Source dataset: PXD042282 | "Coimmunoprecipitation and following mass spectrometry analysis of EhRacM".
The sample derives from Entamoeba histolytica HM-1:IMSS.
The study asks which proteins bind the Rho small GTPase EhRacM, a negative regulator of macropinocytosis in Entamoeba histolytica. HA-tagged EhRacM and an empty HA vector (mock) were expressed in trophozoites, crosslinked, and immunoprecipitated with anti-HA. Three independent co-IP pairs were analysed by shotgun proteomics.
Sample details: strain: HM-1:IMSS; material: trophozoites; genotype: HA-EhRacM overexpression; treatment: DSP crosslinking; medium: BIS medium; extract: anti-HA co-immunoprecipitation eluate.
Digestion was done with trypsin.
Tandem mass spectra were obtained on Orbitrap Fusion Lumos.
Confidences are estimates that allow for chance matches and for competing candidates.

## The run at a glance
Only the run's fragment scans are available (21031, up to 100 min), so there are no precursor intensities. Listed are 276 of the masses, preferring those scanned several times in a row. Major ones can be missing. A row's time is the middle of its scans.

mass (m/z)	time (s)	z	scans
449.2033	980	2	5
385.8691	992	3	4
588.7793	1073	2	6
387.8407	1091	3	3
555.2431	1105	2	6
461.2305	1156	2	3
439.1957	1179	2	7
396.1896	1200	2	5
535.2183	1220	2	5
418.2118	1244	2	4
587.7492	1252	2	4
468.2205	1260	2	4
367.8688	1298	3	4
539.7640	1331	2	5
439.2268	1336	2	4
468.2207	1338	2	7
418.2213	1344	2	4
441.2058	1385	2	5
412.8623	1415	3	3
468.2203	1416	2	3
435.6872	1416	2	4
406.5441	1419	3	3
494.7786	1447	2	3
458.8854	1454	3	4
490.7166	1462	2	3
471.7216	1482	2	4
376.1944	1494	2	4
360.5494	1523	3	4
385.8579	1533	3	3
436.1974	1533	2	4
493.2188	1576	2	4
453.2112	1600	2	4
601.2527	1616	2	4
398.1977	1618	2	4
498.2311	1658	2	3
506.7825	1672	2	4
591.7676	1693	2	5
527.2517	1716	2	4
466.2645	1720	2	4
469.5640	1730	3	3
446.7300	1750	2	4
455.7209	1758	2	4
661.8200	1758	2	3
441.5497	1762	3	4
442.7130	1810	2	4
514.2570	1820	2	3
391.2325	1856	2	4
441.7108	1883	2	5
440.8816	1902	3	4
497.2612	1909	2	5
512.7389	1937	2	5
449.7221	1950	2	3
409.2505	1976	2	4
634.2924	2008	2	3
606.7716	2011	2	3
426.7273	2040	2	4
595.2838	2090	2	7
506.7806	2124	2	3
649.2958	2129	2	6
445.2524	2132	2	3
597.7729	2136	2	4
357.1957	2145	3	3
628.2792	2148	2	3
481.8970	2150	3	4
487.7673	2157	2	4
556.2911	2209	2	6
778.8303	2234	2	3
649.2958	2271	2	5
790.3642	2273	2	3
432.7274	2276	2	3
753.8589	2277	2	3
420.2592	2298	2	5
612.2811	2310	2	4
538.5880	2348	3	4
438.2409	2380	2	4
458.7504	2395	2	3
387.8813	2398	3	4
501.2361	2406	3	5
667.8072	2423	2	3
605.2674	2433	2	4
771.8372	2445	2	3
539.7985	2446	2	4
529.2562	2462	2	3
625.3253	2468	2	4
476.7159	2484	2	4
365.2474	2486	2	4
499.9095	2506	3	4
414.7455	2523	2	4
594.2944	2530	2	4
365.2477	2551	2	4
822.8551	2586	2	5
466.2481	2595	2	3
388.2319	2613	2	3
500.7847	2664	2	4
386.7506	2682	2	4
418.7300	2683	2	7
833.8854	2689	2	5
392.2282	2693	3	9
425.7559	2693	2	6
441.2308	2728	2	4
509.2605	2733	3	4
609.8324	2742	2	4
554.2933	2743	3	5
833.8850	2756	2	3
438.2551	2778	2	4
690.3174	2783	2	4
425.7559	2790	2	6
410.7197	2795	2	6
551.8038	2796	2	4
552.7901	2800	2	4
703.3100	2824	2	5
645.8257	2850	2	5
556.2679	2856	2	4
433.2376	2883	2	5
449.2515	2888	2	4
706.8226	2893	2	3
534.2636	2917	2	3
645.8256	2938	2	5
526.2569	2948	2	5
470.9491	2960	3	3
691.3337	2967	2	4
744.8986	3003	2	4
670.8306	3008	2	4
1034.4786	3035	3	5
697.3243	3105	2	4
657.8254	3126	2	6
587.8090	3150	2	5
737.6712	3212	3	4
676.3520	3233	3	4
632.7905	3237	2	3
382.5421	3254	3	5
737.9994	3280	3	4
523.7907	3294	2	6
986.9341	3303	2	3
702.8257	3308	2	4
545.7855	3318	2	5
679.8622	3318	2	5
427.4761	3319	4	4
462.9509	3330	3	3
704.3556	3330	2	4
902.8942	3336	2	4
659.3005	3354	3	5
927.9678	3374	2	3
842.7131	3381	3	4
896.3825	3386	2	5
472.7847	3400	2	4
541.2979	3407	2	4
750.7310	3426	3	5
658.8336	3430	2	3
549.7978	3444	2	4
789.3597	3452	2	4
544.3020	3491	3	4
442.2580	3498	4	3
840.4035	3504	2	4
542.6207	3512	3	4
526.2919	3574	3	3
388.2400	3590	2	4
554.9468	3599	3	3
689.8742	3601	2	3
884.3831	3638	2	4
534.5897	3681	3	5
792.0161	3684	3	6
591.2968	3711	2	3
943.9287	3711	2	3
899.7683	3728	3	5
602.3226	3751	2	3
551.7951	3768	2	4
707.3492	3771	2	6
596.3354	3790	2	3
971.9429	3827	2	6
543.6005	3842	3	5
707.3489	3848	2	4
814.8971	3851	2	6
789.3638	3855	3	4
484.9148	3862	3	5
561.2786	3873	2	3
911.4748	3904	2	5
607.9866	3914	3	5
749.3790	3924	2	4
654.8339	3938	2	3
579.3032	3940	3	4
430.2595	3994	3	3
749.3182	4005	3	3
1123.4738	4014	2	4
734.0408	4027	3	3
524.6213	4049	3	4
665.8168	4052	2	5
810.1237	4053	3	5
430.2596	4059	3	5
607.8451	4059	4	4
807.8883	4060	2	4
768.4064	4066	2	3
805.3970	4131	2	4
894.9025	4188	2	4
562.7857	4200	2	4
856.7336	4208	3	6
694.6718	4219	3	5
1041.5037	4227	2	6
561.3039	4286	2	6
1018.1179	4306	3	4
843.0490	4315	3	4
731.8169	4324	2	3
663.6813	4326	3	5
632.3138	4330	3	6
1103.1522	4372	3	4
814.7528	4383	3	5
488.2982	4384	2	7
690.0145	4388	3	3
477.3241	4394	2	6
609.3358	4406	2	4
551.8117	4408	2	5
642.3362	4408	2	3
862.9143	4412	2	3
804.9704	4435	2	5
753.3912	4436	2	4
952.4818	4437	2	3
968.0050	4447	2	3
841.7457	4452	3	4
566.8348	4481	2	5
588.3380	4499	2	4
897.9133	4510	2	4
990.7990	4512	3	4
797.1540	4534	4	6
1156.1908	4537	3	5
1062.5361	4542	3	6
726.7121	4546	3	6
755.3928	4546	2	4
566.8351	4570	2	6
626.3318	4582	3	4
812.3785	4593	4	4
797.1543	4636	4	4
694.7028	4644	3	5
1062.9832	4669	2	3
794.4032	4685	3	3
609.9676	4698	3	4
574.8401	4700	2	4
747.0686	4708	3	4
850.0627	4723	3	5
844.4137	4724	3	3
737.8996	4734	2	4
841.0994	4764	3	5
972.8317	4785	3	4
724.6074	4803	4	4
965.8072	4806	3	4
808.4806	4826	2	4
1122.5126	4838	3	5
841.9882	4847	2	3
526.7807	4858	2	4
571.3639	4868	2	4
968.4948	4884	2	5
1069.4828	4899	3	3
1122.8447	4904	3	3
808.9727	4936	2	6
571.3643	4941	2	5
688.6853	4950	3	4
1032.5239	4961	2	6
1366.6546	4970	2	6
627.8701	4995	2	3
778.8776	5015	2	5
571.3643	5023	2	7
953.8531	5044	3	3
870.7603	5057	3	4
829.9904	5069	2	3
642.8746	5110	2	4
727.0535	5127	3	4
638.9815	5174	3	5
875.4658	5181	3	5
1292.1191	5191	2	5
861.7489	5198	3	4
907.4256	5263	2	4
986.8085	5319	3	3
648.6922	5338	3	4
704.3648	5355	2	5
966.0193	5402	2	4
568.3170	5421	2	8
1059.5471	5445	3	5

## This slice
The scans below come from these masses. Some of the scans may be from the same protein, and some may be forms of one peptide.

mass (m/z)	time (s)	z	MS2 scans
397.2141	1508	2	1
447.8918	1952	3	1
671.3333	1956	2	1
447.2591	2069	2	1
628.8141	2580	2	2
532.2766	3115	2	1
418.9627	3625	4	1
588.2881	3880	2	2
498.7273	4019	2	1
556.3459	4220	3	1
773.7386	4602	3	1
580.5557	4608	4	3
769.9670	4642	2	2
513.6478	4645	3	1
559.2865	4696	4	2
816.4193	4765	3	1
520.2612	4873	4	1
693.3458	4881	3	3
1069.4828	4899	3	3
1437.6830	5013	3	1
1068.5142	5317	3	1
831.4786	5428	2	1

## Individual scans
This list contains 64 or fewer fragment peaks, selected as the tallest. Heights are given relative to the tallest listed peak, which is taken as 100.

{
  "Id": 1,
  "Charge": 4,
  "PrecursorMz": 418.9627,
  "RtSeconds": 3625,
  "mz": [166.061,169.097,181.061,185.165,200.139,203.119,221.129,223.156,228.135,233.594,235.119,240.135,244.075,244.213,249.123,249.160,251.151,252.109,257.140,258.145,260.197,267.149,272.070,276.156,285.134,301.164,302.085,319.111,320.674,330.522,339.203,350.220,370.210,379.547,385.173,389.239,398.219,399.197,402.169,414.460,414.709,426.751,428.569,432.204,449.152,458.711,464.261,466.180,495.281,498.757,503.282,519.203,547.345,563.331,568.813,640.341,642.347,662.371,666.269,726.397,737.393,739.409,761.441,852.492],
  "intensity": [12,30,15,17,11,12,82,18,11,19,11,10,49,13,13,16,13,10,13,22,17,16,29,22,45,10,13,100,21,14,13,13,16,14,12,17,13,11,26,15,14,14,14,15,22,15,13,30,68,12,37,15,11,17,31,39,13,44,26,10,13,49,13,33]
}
Proposed sequence: QC[Carbamidomethyl]TFFHIVHNLEK (prob. 99%)
Identified fragments: [(200.139, "internal NL-CO"), (221.129, "internal TF-CO"), (223.156, "internal HI-CO"), (228.135, "internal NL"), (249.123, "internal TF"), (251.151, "internal HI"), (252.109, "internal HN"), (257.140, "internal FH-CO"), (258.145, "y2-H2O"), (272.070, "b2-NH3"), (276.156, "y2"), (285.134, "internal FH"), (320.674, "y5^2"), (330.522, "y8^3"), (350.220, "internal HIV"), (370.210, "y6^2"), (379.547, "y9^3"), (389.239, "y3"), (398.219, "internal FHI"), (402.169, "b6-H2O^2"), (414.460, "precursor-H2O^4"), (414.709, "precursor-NH3^4"), (426.751, "y7^2"), (428.569, "y10^3"), (432.204, "internal FFH"), (458.711, "b7-H2O^2"), (464.261, "internal IVHN"), (495.281, "y8^2"), (503.282, "y4"), (519.203, "b4-H2O"), (568.813, "y9^2"), (640.341, "y5"), (642.347, "y10^2"), (666.269, "b5-H2O"), (739.409, "y6"), (852.492, "y7")]

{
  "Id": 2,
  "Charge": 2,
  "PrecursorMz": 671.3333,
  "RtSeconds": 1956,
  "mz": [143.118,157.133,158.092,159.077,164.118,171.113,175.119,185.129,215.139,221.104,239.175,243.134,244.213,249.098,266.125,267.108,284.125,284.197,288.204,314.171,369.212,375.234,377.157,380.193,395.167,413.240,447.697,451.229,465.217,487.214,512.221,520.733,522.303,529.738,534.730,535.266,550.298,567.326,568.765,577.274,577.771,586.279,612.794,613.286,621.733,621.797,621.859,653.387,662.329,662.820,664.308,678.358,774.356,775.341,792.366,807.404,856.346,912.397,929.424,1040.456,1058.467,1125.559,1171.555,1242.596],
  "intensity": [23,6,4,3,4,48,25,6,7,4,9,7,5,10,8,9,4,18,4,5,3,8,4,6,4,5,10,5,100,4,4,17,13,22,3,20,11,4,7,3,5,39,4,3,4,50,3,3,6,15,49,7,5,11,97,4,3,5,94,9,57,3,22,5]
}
Proposed sequence: VALEHQEC[Carbamidomethyl]SIR (prob. 99%)
Identified fragments: [(143.118, "a2"), (157.133, "internal AL-CO"), (158.092, "y1-NH3"), (171.113, "b2"), (175.119, "y1"), (185.129, "internal AL"), (215.139, "internal LE-CO"), (243.134, "internal LE"), (249.098, "internal EH-H2O"), (266.125, "internal HQ"), (267.108, "internal EH"), (284.197, "b3"), (288.204, "y2"), (314.171, "internal ALE"), (375.234, "y3"), (377.157, "internal EHQ-H2O"), (380.193, "internal LEH"), (395.167, "internal EHQ"), (413.240, "b4"), (451.229, "internal ALEH"), (465.217, "y7^2"), (520.733, "y8-H2O^2"), (522.303, "a5"), (529.738, "y8^2"), (535.266, "y4"), (550.298, "b5"), (577.274, "y9-H2O^2"), (577.771, "y9-NH3^2"), (586.279, "y9^2"), (612.794, "y10-H2O^2"), (613.286, "y10-NH3^2"), (621.797, "y10^2"), (662.329, "precursor-H2O^2"), (662.820, "precursor-NH3^2"), (664.308, "y5"), (678.358, "b6"), (774.356, "y6-H2O"), (775.341, "y6-NH3"), (792.366, "y6"), (807.404, "b7"), (912.397, "y7-NH3"), (929.424, "y7"), (1040.456, "y8-H2O"), (1058.467, "y8"), (1171.555, "y9"), (1242.596, "y10")]

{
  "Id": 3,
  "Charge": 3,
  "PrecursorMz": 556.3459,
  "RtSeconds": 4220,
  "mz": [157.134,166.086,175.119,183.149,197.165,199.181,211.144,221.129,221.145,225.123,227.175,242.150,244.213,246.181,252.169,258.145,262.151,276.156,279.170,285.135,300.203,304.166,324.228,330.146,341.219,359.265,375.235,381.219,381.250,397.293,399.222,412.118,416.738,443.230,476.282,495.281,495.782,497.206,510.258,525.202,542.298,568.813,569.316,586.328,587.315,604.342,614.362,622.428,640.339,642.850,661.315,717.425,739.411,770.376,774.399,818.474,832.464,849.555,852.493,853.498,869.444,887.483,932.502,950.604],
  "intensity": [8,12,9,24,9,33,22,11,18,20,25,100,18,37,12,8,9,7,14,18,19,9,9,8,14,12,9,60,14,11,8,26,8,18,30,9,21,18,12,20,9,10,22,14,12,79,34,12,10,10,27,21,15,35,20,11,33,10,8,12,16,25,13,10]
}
Proposed sequence: KIPIIGINTLQTISR (prob. 99%)
Identified fragments: [(175.119, "y1"), (262.151, "y2"), (375.235, "y3"), (476.282, "y4"), (586.328, "y5-H2O"), (587.315, "y5-NH3"), (604.342, "y5"), (622.428, "b6"), (717.425, "y6"), (818.474, "y7"), (849.555, "b8"), (950.604, "b9")]

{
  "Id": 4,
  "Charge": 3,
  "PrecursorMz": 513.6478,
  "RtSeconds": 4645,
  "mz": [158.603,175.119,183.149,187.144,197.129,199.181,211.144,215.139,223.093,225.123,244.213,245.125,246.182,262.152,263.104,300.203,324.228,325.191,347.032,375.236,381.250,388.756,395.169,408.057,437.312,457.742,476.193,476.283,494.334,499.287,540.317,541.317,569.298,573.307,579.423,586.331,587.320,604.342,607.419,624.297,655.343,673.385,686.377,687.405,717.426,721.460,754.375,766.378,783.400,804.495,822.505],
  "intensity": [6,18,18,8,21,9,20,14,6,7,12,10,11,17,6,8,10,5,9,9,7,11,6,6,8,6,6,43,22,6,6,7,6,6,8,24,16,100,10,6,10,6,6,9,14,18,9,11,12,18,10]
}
Relative to scan 3, this peptide measures about 128.09 Da lighter. Recurring here: scan 3's y1, y2, y3, y4, y5 and y6. Shifted by that mass: scan 3's b6 to 494.334 (b5 here), b8 to 721.460 (b7 here), b9 to 822.505 (b8 here).
Proposed sequence: IPIIGINTLQTISR (prob. 99%)
Identified fragments: [(175.119, "y1"), (183.149, "a2"), (187.144, "internal TL-CO"), (197.129, "internal TL-H2O"), (211.144, "b2"), (215.139, "internal TL"), (245.125, "y2-NH3"), (262.152, "y2"), (324.228, "b3"), (375.236, "y3"), (381.250, "internal PIIG"), (437.312, "b4"), (476.283, "y4"), (494.334, "b5"), (579.423, "a6"), (586.331, "y5-H2O"), (587.320, "y5-NH3"), (604.342, "y5"), (607.419, "b6"), (717.426, "y6"), (721.460, "b7"), (804.495, "b8-H2O"), (822.505, "b8")]

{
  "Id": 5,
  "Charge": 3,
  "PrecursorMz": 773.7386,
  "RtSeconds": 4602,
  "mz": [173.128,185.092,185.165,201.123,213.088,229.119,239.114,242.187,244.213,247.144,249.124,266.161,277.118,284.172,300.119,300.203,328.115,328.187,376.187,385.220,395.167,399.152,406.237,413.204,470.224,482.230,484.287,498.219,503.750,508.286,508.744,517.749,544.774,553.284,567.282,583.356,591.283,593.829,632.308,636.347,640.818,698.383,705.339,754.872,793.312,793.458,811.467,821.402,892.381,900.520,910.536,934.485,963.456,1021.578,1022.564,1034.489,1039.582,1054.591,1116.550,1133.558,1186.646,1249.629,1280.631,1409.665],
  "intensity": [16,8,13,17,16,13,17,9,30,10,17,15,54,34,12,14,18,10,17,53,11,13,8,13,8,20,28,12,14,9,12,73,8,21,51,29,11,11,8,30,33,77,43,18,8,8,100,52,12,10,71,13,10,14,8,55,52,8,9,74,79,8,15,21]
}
Proposed sequence: LKHEQPDDAVFEVIDVVTHK (prob. 99%)
Identified fragments: [(173.128, "internal VT-CO"), (185.092, "internal PD-CO"), (201.123, "internal VT"), (213.088, "internal PD"), (229.119, "internal EV"), (239.114, "internal TH"), (242.187, "b2"), (247.144, "internal VF"), (249.124, "internal FE-CO"), (266.161, "y2-H2O"), (277.118, "internal FE"), (284.172, "y2"), (328.115, "internal PDD"), (328.187, "internal VID"), (376.187, "internal VFE"), (385.220, "y3"), (395.167, "internal HEQ"), (399.152, "internal PDDA"), (406.237, "y7^2"), (482.230, "b8^2"), (484.287, "y4"), (498.219, "internal PDDAV"), (508.286, "b4"), (508.744, "b9-H2O^2"), (517.749, "b9^2"), (567.282, "b10^2"), (583.356, "y5"), (593.829, "y10^2"), (632.308, "b11-NH3^2"), (636.347, "b5"), (640.818, "b11^2"), (698.383, "y6"), (705.339, "b12^2"), (754.872, "b13^2"), (793.458, "y7-H2O"), (811.467, "y7"), (910.536, "y8"), (963.456, "b8"), (1034.489, "b9"), (1039.582, "y9"), (1133.558, "b10"), (1186.646, "y10"), (1280.631, "b11"), (1409.665, "b12")]

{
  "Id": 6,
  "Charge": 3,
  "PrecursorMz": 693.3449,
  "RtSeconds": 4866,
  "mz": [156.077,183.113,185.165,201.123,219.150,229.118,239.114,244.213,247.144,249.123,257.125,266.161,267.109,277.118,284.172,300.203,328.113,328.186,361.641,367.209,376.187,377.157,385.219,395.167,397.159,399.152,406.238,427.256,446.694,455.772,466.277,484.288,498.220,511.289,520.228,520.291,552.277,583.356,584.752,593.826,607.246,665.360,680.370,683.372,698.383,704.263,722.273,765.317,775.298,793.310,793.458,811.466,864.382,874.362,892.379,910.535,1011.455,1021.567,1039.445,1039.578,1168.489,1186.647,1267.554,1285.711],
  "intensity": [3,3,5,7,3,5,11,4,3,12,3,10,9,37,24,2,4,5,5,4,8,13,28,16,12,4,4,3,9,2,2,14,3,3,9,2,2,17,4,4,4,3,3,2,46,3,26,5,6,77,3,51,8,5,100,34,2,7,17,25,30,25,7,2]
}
Against scan 5, the neutral mass is about 241.18 Da lighter. The peaks in common include scan 5's y5, y6, y7, y7^2, y8, y9, y10 and y10^2. Moved by the same mass, divided by the ion's charge: that scan's b4 to 267.109 (b2 here), b5 to 395.167 (b3 here), b8 to 722.273 (b6 here), b8^2 to 361.641 (b6^2 here), b9 to 793.310 (b7 here).
Proposed sequence: HEQPDDAVFEVIDVVTHK (prob. 99%)
Identified fragments: [(183.113, "internal VT-H2O"), (201.123, "internal VT"), (219.150, "internal VF-CO"), (229.118, "internal EV"), (239.114, "a2"), (247.144, "internal VF"), (249.123, "internal FE-CO"), (266.161, "y2-H2O"), (267.109, "b2"), (277.118, "internal FE"), (284.172, "y2"), (328.113, "internal PDD"), (328.186, "internal VID"), (361.641, "b6^2"), (367.209, "y3-H2O"), (376.187, "internal VFE"), (377.157, "b3-H2O"), (385.219, "y3"), (395.167, "b3"), (397.159, "b7^2"), (399.152, "internal PDDA"), (406.238, "y7^2"), (427.256, "internal VIDV"), (446.694, "b8^2"), (455.772, "y8^2"), (466.277, "y4-H2O"), (484.288, "y4"), (498.220, "internal PDDAV"), (511.289, "y9-H2O^2"), (520.228, "b9^2"), (520.291, "y9^2"), (583.356, "y5"), (584.752, "b10^2"), (593.826, "y10^2"), (607.246, "b5"), (680.370, "y6-H2O"), (698.383, "y6"), (704.263, "b6-H2O"), (722.273, "b6"), (765.317, "a7"), (775.298, "b7-H2O"), (793.310, "b7"), (793.458, "y7-H2O"), (811.466, "y7"), (864.382, "a8"), (874.362, "b8-H2O"), (892.379, "b8"), (910.535, "y8"), (1011.455, "a9"), (1021.567, "y9-H2O"), (1039.445, "b9"), (1039.578, "y9"), (1168.489, "b10"), (1186.647, "y10"), (1267.554, "b11"), (1285.711, "y11")]

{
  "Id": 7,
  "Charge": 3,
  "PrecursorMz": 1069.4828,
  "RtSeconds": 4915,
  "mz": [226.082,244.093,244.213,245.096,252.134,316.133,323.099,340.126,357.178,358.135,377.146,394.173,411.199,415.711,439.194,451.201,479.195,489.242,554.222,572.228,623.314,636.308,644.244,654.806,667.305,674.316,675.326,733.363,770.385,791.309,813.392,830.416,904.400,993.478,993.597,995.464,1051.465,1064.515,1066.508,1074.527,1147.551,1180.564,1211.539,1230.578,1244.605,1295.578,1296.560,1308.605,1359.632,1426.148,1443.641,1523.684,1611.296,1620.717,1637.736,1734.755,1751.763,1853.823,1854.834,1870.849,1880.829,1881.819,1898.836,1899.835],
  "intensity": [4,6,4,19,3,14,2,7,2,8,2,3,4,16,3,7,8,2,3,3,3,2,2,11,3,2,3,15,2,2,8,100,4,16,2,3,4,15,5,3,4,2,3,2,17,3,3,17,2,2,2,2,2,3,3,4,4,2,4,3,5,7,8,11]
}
Proposed sequence: ENNVDLYFLHNYDNFPM[Oxidation]AYPPFNAER (prob. 99%)
Identified fragments: [(226.082, "b2-H2O"), (244.093, "b2"), (245.096, "internal PM[Oxidation]"), (316.133, "internal PM[Oxidation]A"), (340.126, "b3-H2O"), (358.135, "b3"), (377.146, "internal DNF"), (415.711, "y7^2"), (439.194, "b4-H2O"), (479.195, "internal PM[Oxidation]AY"), (489.242, "y4"), (554.222, "b5-H2O"), (572.228, "b5"), (636.308, "y5"), (654.806, "y11^2"), (667.305, "b6-H2O"), (733.363, "y6"), (813.392, "y7-NH3"), (830.416, "y7"), (993.478, "y8"), (1064.515, "y9"), (1147.551, "y10-CH4SO"), (1244.605, "y11-CH4SO"), (1308.605, "y11"), (1359.632, "b11"), (1443.641, "b24-NH3^2"), (1637.736, "b13"), (1734.755, "b14-NH3"), (1751.763, "b14"), (1870.849, "a15"), (1880.829, "b15-H2O"), (1881.819, "b15-NH3"), (1898.836, "b15"), (1899.835, "b15 13C")]

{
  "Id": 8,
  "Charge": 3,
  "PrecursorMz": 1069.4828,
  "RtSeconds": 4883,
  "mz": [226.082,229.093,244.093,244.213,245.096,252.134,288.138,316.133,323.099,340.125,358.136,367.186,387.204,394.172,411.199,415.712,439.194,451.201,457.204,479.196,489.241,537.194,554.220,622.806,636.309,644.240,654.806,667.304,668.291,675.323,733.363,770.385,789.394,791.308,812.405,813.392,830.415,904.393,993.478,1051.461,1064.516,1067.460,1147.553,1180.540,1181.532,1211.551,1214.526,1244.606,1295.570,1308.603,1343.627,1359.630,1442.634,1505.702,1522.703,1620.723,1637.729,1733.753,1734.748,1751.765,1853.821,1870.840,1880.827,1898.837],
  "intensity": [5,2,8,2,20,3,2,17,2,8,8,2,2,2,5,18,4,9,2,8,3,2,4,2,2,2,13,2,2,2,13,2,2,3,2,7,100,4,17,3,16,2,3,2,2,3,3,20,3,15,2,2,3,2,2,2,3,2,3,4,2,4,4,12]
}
The same precursor as scan 7. Shared peaks include that scan's y5, y6, y7, y7^2, y8, y9, y11 and y11^2.
Proposed sequence: ENNVDLYFLHNYDNFPM[Oxidation]AYPPFNAER (prob. 99%)
Identified fragments: [(226.082, "b2-H2O"), (229.093, "internal NN"), (244.093, "b2"), (245.096, "internal PM[Oxidation]"), (316.133, "internal PM[Oxidation]A"), (340.125, "b3-H2O"), (358.136, "b3"), (367.186, "y6^2"), (415.712, "y7^2"), (439.194, "b4-H2O"), (457.204, "b4"), (479.196, "internal PM[Oxidation]AY"), (489.241, "y4"), (554.220, "b5-H2O"), (622.806, "y11-CH4SO^2"), (636.309, "y5"), (654.806, "y11^2"), (667.304, "b6-H2O"), (668.291, "b6-NH3"), (733.363, "y6"), (812.405, "y7-H2O"), (813.392, "y7-NH3"), (830.415, "y7"), (993.478, "y8"), (1064.516, "y9"), (1147.553, "y10-CH4SO"), (1211.551, "y10"), (1244.606, "y11-CH4SO"), (1308.603, "y11"), (1359.630, "b11"), (1522.703, "b12"), (1637.729, "b13"), (1733.753, "b14-H2O"), (1734.748, "b14-NH3"), (1751.765, "b14"), (1870.840, "a15"), (1880.827, "b15-H2O"), (1898.837, "b15")]

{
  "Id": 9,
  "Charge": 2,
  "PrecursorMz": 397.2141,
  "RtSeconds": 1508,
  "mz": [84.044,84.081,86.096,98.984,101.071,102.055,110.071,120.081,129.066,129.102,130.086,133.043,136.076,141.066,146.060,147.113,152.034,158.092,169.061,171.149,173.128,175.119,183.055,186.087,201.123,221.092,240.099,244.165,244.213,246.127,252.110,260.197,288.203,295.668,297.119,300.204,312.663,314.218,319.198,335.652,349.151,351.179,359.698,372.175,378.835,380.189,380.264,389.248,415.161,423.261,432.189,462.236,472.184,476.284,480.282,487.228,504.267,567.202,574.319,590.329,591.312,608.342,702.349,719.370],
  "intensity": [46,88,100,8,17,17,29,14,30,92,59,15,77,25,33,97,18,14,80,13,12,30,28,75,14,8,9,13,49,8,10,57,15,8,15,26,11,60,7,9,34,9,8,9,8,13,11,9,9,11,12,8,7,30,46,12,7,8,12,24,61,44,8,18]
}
Proposed sequence: GQQGYLK (prob. 99%)
Identified fragments: [(84.044, "imm Q-NH3"), (84.081, "imm K-NH3"), (86.096, "imm L/I"), (101.071, "imm Q"), (129.102, "y1-H2O"), (130.086, "y1-NH3"), (136.076, "imm Y"), (147.113, "y1"), (158.092, "a2"), (169.061, "b2-NH3"), (186.087, "b2"), (221.092, "internal GY"), (260.197, "y2"), (297.119, "b3-NH3"), (349.151, "internal QGY"), (423.261, "y3"), (462.236, "internal QGYL"), (480.282, "y4"), (591.312, "y5-NH3"), (608.342, "y5"), (719.370, "y6-NH3")]

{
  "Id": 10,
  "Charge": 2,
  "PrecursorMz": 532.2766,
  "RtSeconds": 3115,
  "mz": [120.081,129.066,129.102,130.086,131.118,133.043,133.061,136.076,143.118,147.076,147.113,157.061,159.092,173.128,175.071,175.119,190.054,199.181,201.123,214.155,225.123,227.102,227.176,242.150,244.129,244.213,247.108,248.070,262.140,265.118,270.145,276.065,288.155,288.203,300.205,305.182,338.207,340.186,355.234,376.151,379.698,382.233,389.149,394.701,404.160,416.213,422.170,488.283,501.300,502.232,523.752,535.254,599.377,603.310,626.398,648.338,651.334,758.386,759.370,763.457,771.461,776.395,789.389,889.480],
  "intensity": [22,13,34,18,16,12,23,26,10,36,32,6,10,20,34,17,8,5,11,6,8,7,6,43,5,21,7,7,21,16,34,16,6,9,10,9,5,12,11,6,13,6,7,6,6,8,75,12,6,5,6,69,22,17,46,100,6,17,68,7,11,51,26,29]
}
Proposed sequence: SSLQLLC[Carbamidomethyl]DK (prob. 99%)
Identified fragments: [(129.102, "y1-H2O"), (130.086, "y1-NH3"), (133.043, "imm C(cam)"), (147.076, "a2"), (147.113, "y1"), (157.061, "b2-H2O"), (173.128, "internal SL-CO"), (175.071, "b2"), (199.181, "internal LL-CO"), (201.123, "internal SL"), (214.155, "internal LQ-CO"), (227.176, "internal LL"), (242.150, "internal LQ"), (244.129, "y2-H2O"), (248.070, "internal C[Carbamidomethyl]D-CO"), (262.140, "y2"), (270.145, "b3-H2O"), (276.065, "internal C[Carbamidomethyl]D"), (288.155, "b3"), (355.234, "internal LQL"), (379.698, "y6-H2O^2"), (389.149, "internal LC[Carbamidomethyl]D"), (404.160, "y3-H2O"), (416.213, "b4"), (422.170, "y3"), (502.232, "internal LLC[Carbamidomethyl]D"), (535.254, "y4"), (648.338, "y5"), (758.386, "y6-H2O"), (759.370, "y6-NH3"), (776.395, "y6"), (889.480, "y7")]

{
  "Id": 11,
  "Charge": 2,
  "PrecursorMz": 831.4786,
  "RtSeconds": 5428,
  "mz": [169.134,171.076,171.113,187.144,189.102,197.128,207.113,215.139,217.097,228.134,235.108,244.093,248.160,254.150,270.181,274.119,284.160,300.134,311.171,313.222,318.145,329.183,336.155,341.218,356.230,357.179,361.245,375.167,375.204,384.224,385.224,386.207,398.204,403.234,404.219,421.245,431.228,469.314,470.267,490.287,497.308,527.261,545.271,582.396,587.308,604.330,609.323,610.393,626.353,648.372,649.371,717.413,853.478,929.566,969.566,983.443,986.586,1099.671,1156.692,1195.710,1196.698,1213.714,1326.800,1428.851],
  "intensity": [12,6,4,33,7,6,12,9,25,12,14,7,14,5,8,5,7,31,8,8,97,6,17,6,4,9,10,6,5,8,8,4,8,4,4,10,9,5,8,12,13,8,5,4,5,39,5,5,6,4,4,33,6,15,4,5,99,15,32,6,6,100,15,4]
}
Proposed sequence: FSTIGGIGVLINELTK (prob. 99%)
Identified fragments: [(171.113, "internal IG"), (187.144, "internal TI-CO"), (197.128, "internal TI-H2O"), (207.113, "a2"), (215.139, "internal TI"), (217.097, "b2-H2O"), (228.134, "internal IN"), (235.108, "b2"), (244.093, "internal NE"), (248.160, "y2"), (270.181, "internal IGV"), (318.145, "b3-H2O"), (329.183, "internal TIGG"), (336.155, "b3"), (341.218, "internal LIN"), (357.179, "internal INE"), (361.245, "y3"), (431.228, "b4-H2O"), (490.287, "y4"), (545.271, "b6-H2O"), (587.308, "y5-NH3"), (604.330, "y5"), (717.413, "y6"), (929.566, "y8"), (969.566, "y9-NH3"), (986.586, "y9"), (1099.671, "y10"), (1156.692, "y11"), (1195.710, "y12-H2O"), (1196.698, "y12-NH3"), (1213.714, "y12"), (1326.800, "y13")]

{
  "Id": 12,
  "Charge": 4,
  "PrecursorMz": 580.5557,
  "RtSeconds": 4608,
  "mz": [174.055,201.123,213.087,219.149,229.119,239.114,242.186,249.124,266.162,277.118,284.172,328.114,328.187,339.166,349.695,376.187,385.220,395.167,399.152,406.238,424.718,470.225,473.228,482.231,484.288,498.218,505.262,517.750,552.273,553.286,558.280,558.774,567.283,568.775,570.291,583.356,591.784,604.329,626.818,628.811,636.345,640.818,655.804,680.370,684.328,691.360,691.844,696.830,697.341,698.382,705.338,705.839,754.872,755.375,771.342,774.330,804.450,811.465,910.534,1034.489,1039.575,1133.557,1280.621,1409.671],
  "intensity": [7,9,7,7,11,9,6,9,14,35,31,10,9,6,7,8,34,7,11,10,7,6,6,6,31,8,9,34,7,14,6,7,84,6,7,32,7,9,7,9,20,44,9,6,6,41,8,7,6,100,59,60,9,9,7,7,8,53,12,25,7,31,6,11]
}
Same neutral mass as scan 5, at another charge and at about the same time. Recurring here: that scan's y3, y4, y5, y6, y7, y7^2, y8 and y9.
Proposed sequence: LKHEQPDDAVFEVIDVVTHK (prob. 99%)
Identified fragments: [(201.123, "internal VT"), (213.087, "internal PD"), (229.119, "internal EV"), (239.114, "internal TH"), (242.186, "b2"), (249.124, "internal FE-CO"), (266.162, "y2-H2O"), (277.118, "internal FE"), (284.172, "y2"), (328.114, "internal PDD"), (328.187, "internal VID"), (349.695, "y6^2"), (376.187, "internal VFE"), (385.220, "y3"), (395.167, "internal HEQ"), (399.152, "internal PDDA"), (406.238, "y7^2"), (424.718, "b7^2"), (473.228, "b8-H2O^2"), (482.231, "b8^2"), (484.288, "y4"), (498.218, "internal PDDAV"), (517.750, "b9^2"), (558.280, "b10-H2O^2"), (558.774, "b10-NH3^2"), (567.283, "b10^2"), (583.356, "y5"), (636.345, "b5"), (640.818, "b11^2"), (680.370, "y6-H2O"), (696.830, "b12-NH3^2"), (698.382, "y6"), (705.338, "b12^2"), (705.839, "b12^2 13C"), (754.872, "b13^2"), (755.375, "b13^2 13C"), (811.465, "y7"), (910.534, "y8"), (1034.489, "b9"), (1039.575, "y9"), (1133.557, "b10"), (1280.621, "b11"), (1409.671, "b12")]

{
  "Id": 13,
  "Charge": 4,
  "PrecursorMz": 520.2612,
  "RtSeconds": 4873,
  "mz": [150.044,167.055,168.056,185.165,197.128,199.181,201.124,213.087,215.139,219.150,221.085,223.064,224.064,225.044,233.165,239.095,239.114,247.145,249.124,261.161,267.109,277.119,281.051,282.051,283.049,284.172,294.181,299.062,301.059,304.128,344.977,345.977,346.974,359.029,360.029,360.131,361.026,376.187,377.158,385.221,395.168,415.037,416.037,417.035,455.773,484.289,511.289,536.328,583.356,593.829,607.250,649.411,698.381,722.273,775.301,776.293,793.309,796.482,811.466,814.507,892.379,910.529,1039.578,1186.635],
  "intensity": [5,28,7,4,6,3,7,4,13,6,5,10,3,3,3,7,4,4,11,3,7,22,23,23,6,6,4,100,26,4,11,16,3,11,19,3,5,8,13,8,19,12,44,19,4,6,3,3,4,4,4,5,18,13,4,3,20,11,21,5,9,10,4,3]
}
Same neutral mass as scan 6, at another charge and at about the same time. Shared peaks include scan 6's y5, y6, y7, y8, y8^2, y9, y10 and y10^2.
Proposed sequence: HEQPDDAVFEVIDVVTHK (prob. 99%)
Identified fragments: [(239.114, "a2"), (267.109, "b2"), (284.172, "y2"), (304.128, "b5^2"), (376.187, "internal VFE"), (377.158, "b3-H2O"), (385.221, "y3"), (395.168, "b3"), (455.773, "y8^2"), (484.289, "y4"), (511.289, "y9-H2O^2"), (583.356, "y5"), (593.829, "y10^2"), (607.250, "b5"), (698.381, "y6"), (722.273, "b6"), (775.301, "b7-H2O"), (776.293, "b7-NH3"), (793.309, "b7"), (811.466, "y7"), (892.379, "b8"), (910.529, "y8"), (1039.578, "y9"), (1186.635, "y10")]

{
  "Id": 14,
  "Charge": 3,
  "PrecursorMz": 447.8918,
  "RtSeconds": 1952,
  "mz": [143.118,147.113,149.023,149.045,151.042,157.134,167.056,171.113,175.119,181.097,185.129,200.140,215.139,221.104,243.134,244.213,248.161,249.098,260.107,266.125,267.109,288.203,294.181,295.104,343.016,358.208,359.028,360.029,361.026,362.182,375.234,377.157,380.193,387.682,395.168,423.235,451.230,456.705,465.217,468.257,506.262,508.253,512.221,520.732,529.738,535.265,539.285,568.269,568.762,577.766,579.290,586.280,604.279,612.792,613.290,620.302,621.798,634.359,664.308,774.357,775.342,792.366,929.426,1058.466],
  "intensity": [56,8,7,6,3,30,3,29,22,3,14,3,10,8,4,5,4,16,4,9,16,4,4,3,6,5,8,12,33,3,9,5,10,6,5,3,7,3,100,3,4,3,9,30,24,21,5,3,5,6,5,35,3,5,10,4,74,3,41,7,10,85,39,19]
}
The same neutral mass as scan 2, at another charge and at about the same time. The peaks in common include scan 2's y5, y6, y7, y7^2, y8, y8^2, y9^2 and y10^2.
Proposed sequence: VALEHQEC[Carbamidomethyl]SIR (prob. 99%)
Identified fragments: [(143.118, "a2"), (157.134, "internal AL-CO"), (171.113, "b2"), (175.119, "y1"), (185.129, "internal AL"), (215.139, "internal LE-CO"), (243.134, "internal LE"), (249.098, "internal EH-H2O"), (266.125, "internal HQ"), (267.109, "internal EH"), (288.203, "y2"), (358.208, "y3-NH3"), (362.182, "internal LEH-H2O"), (375.234, "y3"), (377.157, "internal EHQ-H2O"), (380.193, "internal LEH"), (387.682, "y6-H2O^2"), (395.168, "internal EHQ"), (451.230, "internal ALEH"), (456.705, "y7-NH3^2"), (465.217, "y7^2"), (508.253, "internal LEHQ"), (520.732, "y8-H2O^2"), (529.738, "y8^2"), (535.265, "y4"), (577.766, "y9-NH3^2"), (586.280, "y9^2"), (612.792, "y10-H2O^2"), (613.290, "y10-NH3^2"), (621.798, "y10^2"), (664.308, "y5"), (774.357, "y6-H2O"), (775.342, "y6-NH3"), (792.366, "y6"), (929.426, "y7"), (1058.466, "y8")]

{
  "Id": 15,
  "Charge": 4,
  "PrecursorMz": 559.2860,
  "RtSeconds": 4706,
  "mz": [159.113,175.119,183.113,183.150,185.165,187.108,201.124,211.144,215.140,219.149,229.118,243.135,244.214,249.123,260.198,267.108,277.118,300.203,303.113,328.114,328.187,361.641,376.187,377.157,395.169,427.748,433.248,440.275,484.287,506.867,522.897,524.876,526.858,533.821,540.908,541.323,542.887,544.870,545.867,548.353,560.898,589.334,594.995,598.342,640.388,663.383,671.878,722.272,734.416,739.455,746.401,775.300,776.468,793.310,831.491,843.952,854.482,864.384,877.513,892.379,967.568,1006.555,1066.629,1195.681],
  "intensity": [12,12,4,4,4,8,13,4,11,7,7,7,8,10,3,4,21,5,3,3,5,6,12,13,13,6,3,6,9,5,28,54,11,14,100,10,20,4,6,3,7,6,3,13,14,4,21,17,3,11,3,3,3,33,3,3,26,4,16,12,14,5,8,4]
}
Against scan 13, this peptide measures about 156.10 Da heavier. Shared peaks include that scan's b2, b3, b6, b7 and b8. Moved by the same mass: scan 13's y2 to 440.275 (y3 here), y3 to 541.323 (y4 here), y4 to 640.388 (y5 here), y5 to 739.455 (y6 here), y6 to 854.482 (y7 here).
Proposed sequence: HEQPDDAVFEVIDVVTHKR (prob. 99%)
Identified fragments: [(175.119, "y1"), (267.108, "b2"), (328.114, "internal PDD"), (328.187, "internal VID"), (361.641, "b6^2"), (376.187, "internal VFE"), (377.157, "b3-H2O"), (395.169, "b3"), (427.748, "y7^2"), (440.275, "y3"), (484.287, "y8^2"), (533.821, "y9^2"), (541.323, "y4"), (589.334, "y10-H2O^2"), (598.342, "y10^2"), (640.388, "y5"), (671.878, "y11^2"), (722.272, "b6"), (739.455, "y6"), (775.300, "b7-H2O"), (793.310, "b7"), (854.482, "y7"), (864.384, "a8"), (892.379, "b8"), (967.568, "y8"), (1066.629, "y9"), (1195.681, "y10")]

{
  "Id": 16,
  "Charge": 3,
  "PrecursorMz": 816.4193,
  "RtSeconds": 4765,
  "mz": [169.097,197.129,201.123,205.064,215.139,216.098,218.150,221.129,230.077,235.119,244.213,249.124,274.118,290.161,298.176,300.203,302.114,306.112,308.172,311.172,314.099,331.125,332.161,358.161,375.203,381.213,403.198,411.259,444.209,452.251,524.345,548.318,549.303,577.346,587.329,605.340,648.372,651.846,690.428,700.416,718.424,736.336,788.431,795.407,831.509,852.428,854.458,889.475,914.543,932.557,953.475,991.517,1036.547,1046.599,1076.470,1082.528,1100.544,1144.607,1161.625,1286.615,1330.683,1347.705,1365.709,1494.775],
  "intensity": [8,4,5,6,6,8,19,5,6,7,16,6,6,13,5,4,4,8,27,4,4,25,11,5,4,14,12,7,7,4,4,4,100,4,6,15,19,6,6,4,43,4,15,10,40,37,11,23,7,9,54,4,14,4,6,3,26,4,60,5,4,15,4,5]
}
Proposed sequence: GIHPSLIITNDWFTGM[Oxidation]VPAYAK (prob. 99%)
Identified fragments: [(169.097, "internal PA"), (197.129, "internal VP"), (201.123, "y2-NH3"), (205.064, "internal GM[Oxidation]"), (215.139, "internal IT"), (216.098, "internal TN"), (218.150, "y2"), (221.129, "internal FT-CO"), (230.077, "internal ND"), (235.119, "internal HP"), (249.124, "internal FT"), (274.118, "internal DW-CO"), (290.161, "b3-H2O"), (298.176, "internal PSL"), (302.114, "internal DW"), (306.112, "internal TGM[Oxidation]"), (308.172, "b3"), (331.125, "internal TND"), (332.161, "internal PAY"), (381.213, "y3"), (403.198, "internal PAYA"), (411.259, "internal PSLI"), (444.209, "internal ITND"), (452.251, "y4"), (524.345, "internal PSLII"), (549.303, "y5"), (577.346, "a6"), (587.329, "b6-H2O"), (605.340, "b6"), (648.372, "y6"), (690.428, "a7"), (700.416, "b7-H2O"), (718.424, "b7"), (788.431, "y8-CH4SO"), (795.407, "y7"), (831.509, "b8"), (852.428, "y8"), (889.475, "y9-CH4SO"), (914.543, "b9-H2O"), (932.557, "b9"), (953.475, "y9"), (1036.547, "y10-CH4SO"), (1046.599, "b10"), (1082.528, "y10-H2O"), (1100.544, "y10"), (1144.607, "b11-NH3"), (1161.625, "b11"), (1286.615, "y11"), (1330.683, "b12-NH3"), (1347.705, "b12"), (1494.775, "b13")]

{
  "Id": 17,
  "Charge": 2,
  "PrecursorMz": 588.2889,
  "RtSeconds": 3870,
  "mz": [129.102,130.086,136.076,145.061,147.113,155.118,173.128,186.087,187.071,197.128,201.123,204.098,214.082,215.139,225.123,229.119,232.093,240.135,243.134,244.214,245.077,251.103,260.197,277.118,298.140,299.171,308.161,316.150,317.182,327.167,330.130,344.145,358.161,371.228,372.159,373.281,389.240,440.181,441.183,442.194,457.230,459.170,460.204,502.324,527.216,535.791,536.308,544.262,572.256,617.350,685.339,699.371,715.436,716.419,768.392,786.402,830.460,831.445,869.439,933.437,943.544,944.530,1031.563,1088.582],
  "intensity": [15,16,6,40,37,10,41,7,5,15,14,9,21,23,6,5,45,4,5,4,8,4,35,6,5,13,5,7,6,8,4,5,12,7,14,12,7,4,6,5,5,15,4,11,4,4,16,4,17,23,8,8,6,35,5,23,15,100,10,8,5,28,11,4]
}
Proposed sequence: ELM[Oxidation]SYFELK (prob. 99%)
Identified fragments: [(129.102, "y1-H2O"), (130.086, "y1-NH3"), (136.076, "imm Y"), (147.113, "y1"), (215.139, "a2"), (225.123, "b2-H2O"), (243.134, "b2"), (260.197, "y2"), (371.228, "y3-H2O"), (372.159, "b3-H2O"), (389.240, "y3"), (440.181, "internal YFE"), (527.216, "internal SYFE"), (536.308, "y4"), (699.371, "y5"), (768.392, "y6-H2O"), (786.402, "y6"), (869.439, "y7-CH4SO"), (933.437, "y7")]

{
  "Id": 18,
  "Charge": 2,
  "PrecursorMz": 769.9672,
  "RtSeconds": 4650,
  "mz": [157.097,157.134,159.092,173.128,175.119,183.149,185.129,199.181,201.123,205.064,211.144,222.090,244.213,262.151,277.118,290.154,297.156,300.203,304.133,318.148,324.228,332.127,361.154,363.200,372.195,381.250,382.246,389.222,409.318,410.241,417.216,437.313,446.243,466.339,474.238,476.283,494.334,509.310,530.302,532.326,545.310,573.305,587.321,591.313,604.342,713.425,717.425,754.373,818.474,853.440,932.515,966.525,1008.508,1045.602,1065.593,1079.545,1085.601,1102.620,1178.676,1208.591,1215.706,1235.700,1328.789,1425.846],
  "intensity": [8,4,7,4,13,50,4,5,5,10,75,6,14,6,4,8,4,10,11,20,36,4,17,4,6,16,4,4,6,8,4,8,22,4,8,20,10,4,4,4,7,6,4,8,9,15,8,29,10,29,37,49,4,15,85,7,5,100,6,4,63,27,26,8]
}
The same neutral mass as scan 4, in a different charge state and at about the same time. Shared peaks include scan 4's b3, b4, b5, y1, y2, y4, y5 and y6.
Proposed sequence: IPIIGINTLQTISR (prob. 99%)
Identified fragments: [(173.128, "internal IS-CO"), (175.119, "y1"), (183.149, "a2"), (201.123, "internal IS"), (211.144, "b2"), (262.151, "y2"), (324.228, "b3"), (381.250, "internal PIIG"), (409.318, "a4"), (437.313, "b4"), (466.339, "a5"), (476.283, "y4"), (494.334, "b5"), (604.342, "y5"), (713.425, "y13^2"), (717.425, "y6"), (818.474, "y7"), (932.515, "y8"), (1045.602, "y9"), (1085.601, "y10-NH3"), (1102.620, "y10"), (1215.706, "y11"), (1328.789, "y12"), (1425.846, "y13")]

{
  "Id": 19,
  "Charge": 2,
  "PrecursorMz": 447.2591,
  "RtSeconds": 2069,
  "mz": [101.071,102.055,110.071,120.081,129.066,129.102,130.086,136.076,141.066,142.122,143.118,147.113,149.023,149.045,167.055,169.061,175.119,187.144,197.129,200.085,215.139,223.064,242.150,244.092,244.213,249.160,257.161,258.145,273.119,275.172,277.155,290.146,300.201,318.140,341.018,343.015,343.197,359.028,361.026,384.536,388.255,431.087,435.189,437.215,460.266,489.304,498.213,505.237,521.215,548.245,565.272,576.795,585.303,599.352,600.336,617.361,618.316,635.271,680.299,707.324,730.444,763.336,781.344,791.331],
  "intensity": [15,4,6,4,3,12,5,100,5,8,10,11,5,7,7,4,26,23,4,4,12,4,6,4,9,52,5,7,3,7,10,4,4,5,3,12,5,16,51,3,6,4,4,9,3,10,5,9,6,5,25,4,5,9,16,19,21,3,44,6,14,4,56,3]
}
Proposed sequence: YLQTLQK (prob. 99%)
Identified fragments: [(101.071, "imm Q"), (129.102, "y1-H2O"), (130.086, "y1-NH3"), (136.076, "imm Y"), (147.113, "y1"), (249.160, "a2"), (257.161, "y2-H2O"), (258.145, "y2-NH3"), (275.172, "y2"), (277.155, "b2"), (343.197, "internal LQT"), (388.255, "y3"), (489.304, "y4"), (599.352, "y5-H2O"), (600.336, "y5-NH3"), (617.361, "y5"), (730.444, "y6")]
Probable second peptide in the scan: ITDQFDR (2+, m/z 447.72): y1 175.119, b2 215.139, y2 290.146, y3 437.215, y4 565.272, y5 680.299, y6 781.344

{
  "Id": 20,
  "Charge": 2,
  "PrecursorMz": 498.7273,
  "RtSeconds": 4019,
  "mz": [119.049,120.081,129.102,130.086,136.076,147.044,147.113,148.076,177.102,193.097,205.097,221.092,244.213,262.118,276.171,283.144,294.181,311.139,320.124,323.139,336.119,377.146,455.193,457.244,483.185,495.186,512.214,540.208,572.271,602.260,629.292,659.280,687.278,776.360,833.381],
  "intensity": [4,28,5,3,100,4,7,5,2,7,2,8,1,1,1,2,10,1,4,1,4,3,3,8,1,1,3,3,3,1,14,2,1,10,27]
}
Proposed sequence: YGFGDYFK (prob. 99%)
Identified fragments: [(120.081, "imm F"), (129.102, "y1-H2O"), (130.086, "y1-NH3"), (136.076, "imm Y"), (147.113, "y1"), (177.102, "internal GF-CO"), (193.097, "a2"), (205.097, "internal GF"), (221.092, "b2"), (262.118, "internal GFG"), (276.171, "y2-H2O"), (283.144, "internal YF-CO"), (294.181, "y2"), (311.139, "internal YF"), (320.124, "internal FGD"), (336.119, "internal GDY"), (377.146, "internal GFGD"), (457.244, "y3"), (483.185, "internal FGDY"), (512.214, "a5"), (540.208, "b5"), (572.271, "y4"), (629.292, "y5"), (776.360, "y6"), (833.381, "y7")]

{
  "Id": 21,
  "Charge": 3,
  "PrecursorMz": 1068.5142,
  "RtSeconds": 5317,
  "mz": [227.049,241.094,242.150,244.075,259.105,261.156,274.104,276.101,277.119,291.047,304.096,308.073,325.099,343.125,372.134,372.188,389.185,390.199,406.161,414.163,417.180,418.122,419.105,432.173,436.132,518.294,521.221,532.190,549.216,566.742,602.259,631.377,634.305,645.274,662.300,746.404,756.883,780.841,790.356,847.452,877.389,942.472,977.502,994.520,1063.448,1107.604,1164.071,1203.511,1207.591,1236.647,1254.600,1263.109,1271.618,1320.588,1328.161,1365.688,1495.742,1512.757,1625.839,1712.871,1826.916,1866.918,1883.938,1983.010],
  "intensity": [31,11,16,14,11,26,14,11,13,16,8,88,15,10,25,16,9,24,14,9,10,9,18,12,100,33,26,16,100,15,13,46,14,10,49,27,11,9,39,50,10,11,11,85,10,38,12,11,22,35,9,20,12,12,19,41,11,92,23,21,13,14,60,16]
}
Proposed sequence: C[Carbamidomethyl]M[Oxidation]QLLQSGESAVGNSIFEEIFTDLKENK (prob. 99%)
Identified fragments: [(241.094, "internal GNS-H2O"), (242.150, "internal QL"), (244.075, "b2-CH4SO"), (259.105, "internal GNS"), (261.156, "y2"), (274.104, "internal SGE"), (276.101, "internal M[Oxidation]Q"), (277.119, "internal FE"), (308.073, "b2"), (372.134, "b3-CH4SO"), (372.188, "y3-H2O"), (389.185, "internal M[Oxidation]QL"), (390.199, "y3"), (406.161, "internal FEE"), (418.122, "b3-H2O"), (419.105, "b3-NH3"), (436.132, "b3"), (518.294, "y4"), (521.221, "a4"), (532.190, "b4-NH3"), (549.216, "b4"), (631.377, "y5"), (634.305, "a5"), (645.274, "b5-NH3"), (662.300, "b5"), (746.404, "y6"), (756.883, "y12^2"), (790.356, "b6"), (847.452, "y7"), (877.389, "b7"), (942.472, "y16^2"), (977.502, "y8-NH3"), (994.520, "y8"), (1063.448, "b9"), (1107.604, "y9"), (1164.071, "y21^2"), (1203.511, "b11-H2O"), (1207.591, "y22^2"), (1236.647, "y10"), (1263.109, "y23-NH3^2"), (1271.618, "y23^2"), (1320.588, "b12"), (1328.161, "y24^2"), (1365.688, "y11"), (1495.742, "y12-NH3"), (1512.757, "y12"), (1625.839, "y13"), (1712.871, "y14"), (1826.916, "y15"), (1866.918, "y16-NH3"), (1883.938, "y16"), (1983.010, "y17")]

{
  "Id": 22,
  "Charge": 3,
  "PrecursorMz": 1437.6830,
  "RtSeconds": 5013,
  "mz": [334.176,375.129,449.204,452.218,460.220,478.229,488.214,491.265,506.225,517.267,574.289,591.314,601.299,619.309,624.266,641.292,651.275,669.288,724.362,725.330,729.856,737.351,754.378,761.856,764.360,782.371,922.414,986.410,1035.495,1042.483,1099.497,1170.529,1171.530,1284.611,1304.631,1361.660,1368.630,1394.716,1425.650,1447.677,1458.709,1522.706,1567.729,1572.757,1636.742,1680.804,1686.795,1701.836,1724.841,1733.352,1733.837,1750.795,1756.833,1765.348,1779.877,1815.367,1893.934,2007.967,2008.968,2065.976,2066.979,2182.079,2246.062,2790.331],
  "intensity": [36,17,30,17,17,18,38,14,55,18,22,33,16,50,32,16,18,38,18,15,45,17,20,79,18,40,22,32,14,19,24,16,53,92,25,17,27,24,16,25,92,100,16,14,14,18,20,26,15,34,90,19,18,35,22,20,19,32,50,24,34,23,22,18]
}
Proposed sequence: GYIGDLYPDTDLSYIHELPGELVNNPGPTALNM[Oxidation]SM[Oxidation]C[Carbamidomethyl]ALK (prob. 90%)
Identified fragments: [(334.176, "b3"), (449.204, "internal YIGD"), (478.229, "a5"), (488.214, "b5-H2O"), (491.265, "y4"), (506.225, "b5"), (591.314, "a6"), (601.299, "b6-H2O"), (619.309, "b6"), (725.330, "y6"), (729.856, "y14-CH4SO^2"), (754.378, "a7"), (761.856, "y14^2"), (764.360, "b7-H2O"), (782.371, "b7"), (922.414, "y8-CH4SO"), (986.410, "y8"), (1035.495, "y9-CH4SO"), (1099.497, "y9"), (1170.529, "y10"), (1304.631, "y12-CH4SO"), (1361.660, "y13-CH4SO"), (1368.630, "y12"), (1425.650, "y13"), (1458.709, "y14-CH4SO"), (1522.706, "y14"), (1572.757, "y15-CH4SO"), (1636.742, "y15"), (1686.795, "b15"), (1750.795, "y16"), (1756.833, "y32-NH3^2"), (1765.348, "y32^2"), (2065.976, "b18"), (2066.979, "b18 13C"), (2246.062, "y21")]

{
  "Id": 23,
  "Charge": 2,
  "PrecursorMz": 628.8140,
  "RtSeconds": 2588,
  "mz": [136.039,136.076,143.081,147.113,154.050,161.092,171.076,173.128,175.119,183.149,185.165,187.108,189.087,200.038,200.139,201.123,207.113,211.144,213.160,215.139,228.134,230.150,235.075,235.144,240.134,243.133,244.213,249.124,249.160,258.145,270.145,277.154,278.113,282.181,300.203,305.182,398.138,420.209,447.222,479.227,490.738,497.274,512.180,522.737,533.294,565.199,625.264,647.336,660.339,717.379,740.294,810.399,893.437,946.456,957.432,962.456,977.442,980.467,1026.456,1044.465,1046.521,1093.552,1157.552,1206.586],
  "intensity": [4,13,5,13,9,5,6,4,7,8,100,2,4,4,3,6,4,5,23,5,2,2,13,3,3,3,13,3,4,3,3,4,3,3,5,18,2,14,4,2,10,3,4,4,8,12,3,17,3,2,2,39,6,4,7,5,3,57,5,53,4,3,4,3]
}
Proposed sequence: VISM[Oxidation]YNIDGTK (prob. 99%)
Identified fragments: [(136.076, "imm Y"), (147.113, "y1"), (173.128, "internal IS-CO"), (185.165, "a2"), (200.139, "internal NI-CO"), (201.123, "internal IS"), (213.160, "b2"), (228.134, "internal NI"), (230.150, "y2-H2O"), (235.075, "internal SM[Oxidation]"), (258.145, "y5-H2O^2"), (278.113, "internal YN"), (282.181, "b3-H2O"), (305.182, "y3"), (398.138, "internal SM[Oxidation]Y"), (420.209, "y4"), (447.222, "b4"), (490.738, "y9-CH4SO^2"), (512.180, "internal SM[Oxidation]YN"), (522.737, "y9^2"), (533.294, "y5"), (647.336, "y6"), (660.339, "b6-CH4SO"), (810.399, "y7"), (893.437, "y8-CH4SO"), (957.432, "y8"), (980.467, "y9-CH4SO"), (1026.456, "y9-H2O"), (1044.465, "y9"), (1046.521, "b10-CH4SO"), (1093.552, "y10-CH4SO"), (1157.552, "y10")]

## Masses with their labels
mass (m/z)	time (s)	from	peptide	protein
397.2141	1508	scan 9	GQQGYLK	Glycosyltransferase, putative (C4M353)
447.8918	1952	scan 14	VALEHQEC[Carbamidomethyl]SIR	Glycosyltransferase, putative (C4M353)
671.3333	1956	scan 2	VALEHQEC[Carbamidomethyl]SIR	Glycosyltransferase, putative (C4M353)
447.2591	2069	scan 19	YLQTLQK	Glycosyltransferase, putative (C4M353)
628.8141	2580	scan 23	VISM[Oxidation]YNIDGTK	Glycosyltransferase, putative (C4M353)
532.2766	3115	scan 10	SSLQLLC[Carbamidomethyl]DK	Glycosyltransferase, putative (C4M353)
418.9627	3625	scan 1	QC[Carbamidomethyl]TFFHIVHNLEK	Glycosyltransferase, putative (C4M353)
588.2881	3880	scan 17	ELM[Oxidation]SYFELK	Glycosyltransferase, putative (C4M353)
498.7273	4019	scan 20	YGFGDYFK	Glycosyltransferase, putative (C4M353)
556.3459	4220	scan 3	KIPIIGINTLQTISR	Glycosyltransferase, putative (C4M353)
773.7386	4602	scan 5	LKHEQPDDAVFEVIDVVTHK	Glycosyltransferase, putative (C4M353)
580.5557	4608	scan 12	LKHEQPDDAVFEVIDVVTHK	Glycosyltransferase, putative (C4M353)
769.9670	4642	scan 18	IPIIGINTLQTISR	Glycosyltransferase, putative (C4M353)
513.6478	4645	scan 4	IPIIGINTLQTISR	Glycosyltransferase, putative (C4M353)
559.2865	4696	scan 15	HEQPDDAVFEVIDVVTHKR	Glycosyltransferase, putative (C4M353)
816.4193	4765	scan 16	GIHPSLIITNDWFTGM[Oxidation]VPAYAK	Glycosyltransferase, putative (C4M353)
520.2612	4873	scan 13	HEQPDDAVFEVIDVVTHK	Glycosyltransferase, putative (C4M353)
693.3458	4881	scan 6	HEQPDDAVFEVIDVVTHK	Glycosyltransferase, putative (C4M353)
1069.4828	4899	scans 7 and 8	ENNVDLYFLHNYDNFPM[Oxidation]AYPPFNAER	Glycosyltransferase, putative (C4M353)
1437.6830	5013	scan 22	GYIGDLYPDTDLSYIHELPGELVNNPGPTALNM[Oxidation]SM[Oxidation]C[Carbamidomethyl]ALK	Glycosyltransferase, putative (C4M353)
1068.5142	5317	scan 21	C[Carbamidomethyl]M[Oxidation]QLLQSGESAVGNSIFEEIFTDLKENK	Glycosyltransferase, putative (C4M353)
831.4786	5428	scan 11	FSTIGGIGVLINELTK	Glycosyltransferase, putative (C4M353)

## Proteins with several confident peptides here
- Scans 1, 2, 3, 4, 5, 6, 7, 8, 9, 10, 11, 12, 13, 14, 15, 16, 17, 18, 19, 20, 21, 22 and 23: 18 peptides of Glycosyltransferase, putative (EHI_085980, C4M353). These scans cover residues 663-673, 713-742, 771-781, 783-810, 817-823, 858-872, 903-918, 940-946, 974-999 and 1010-1100 of its 1375 residues.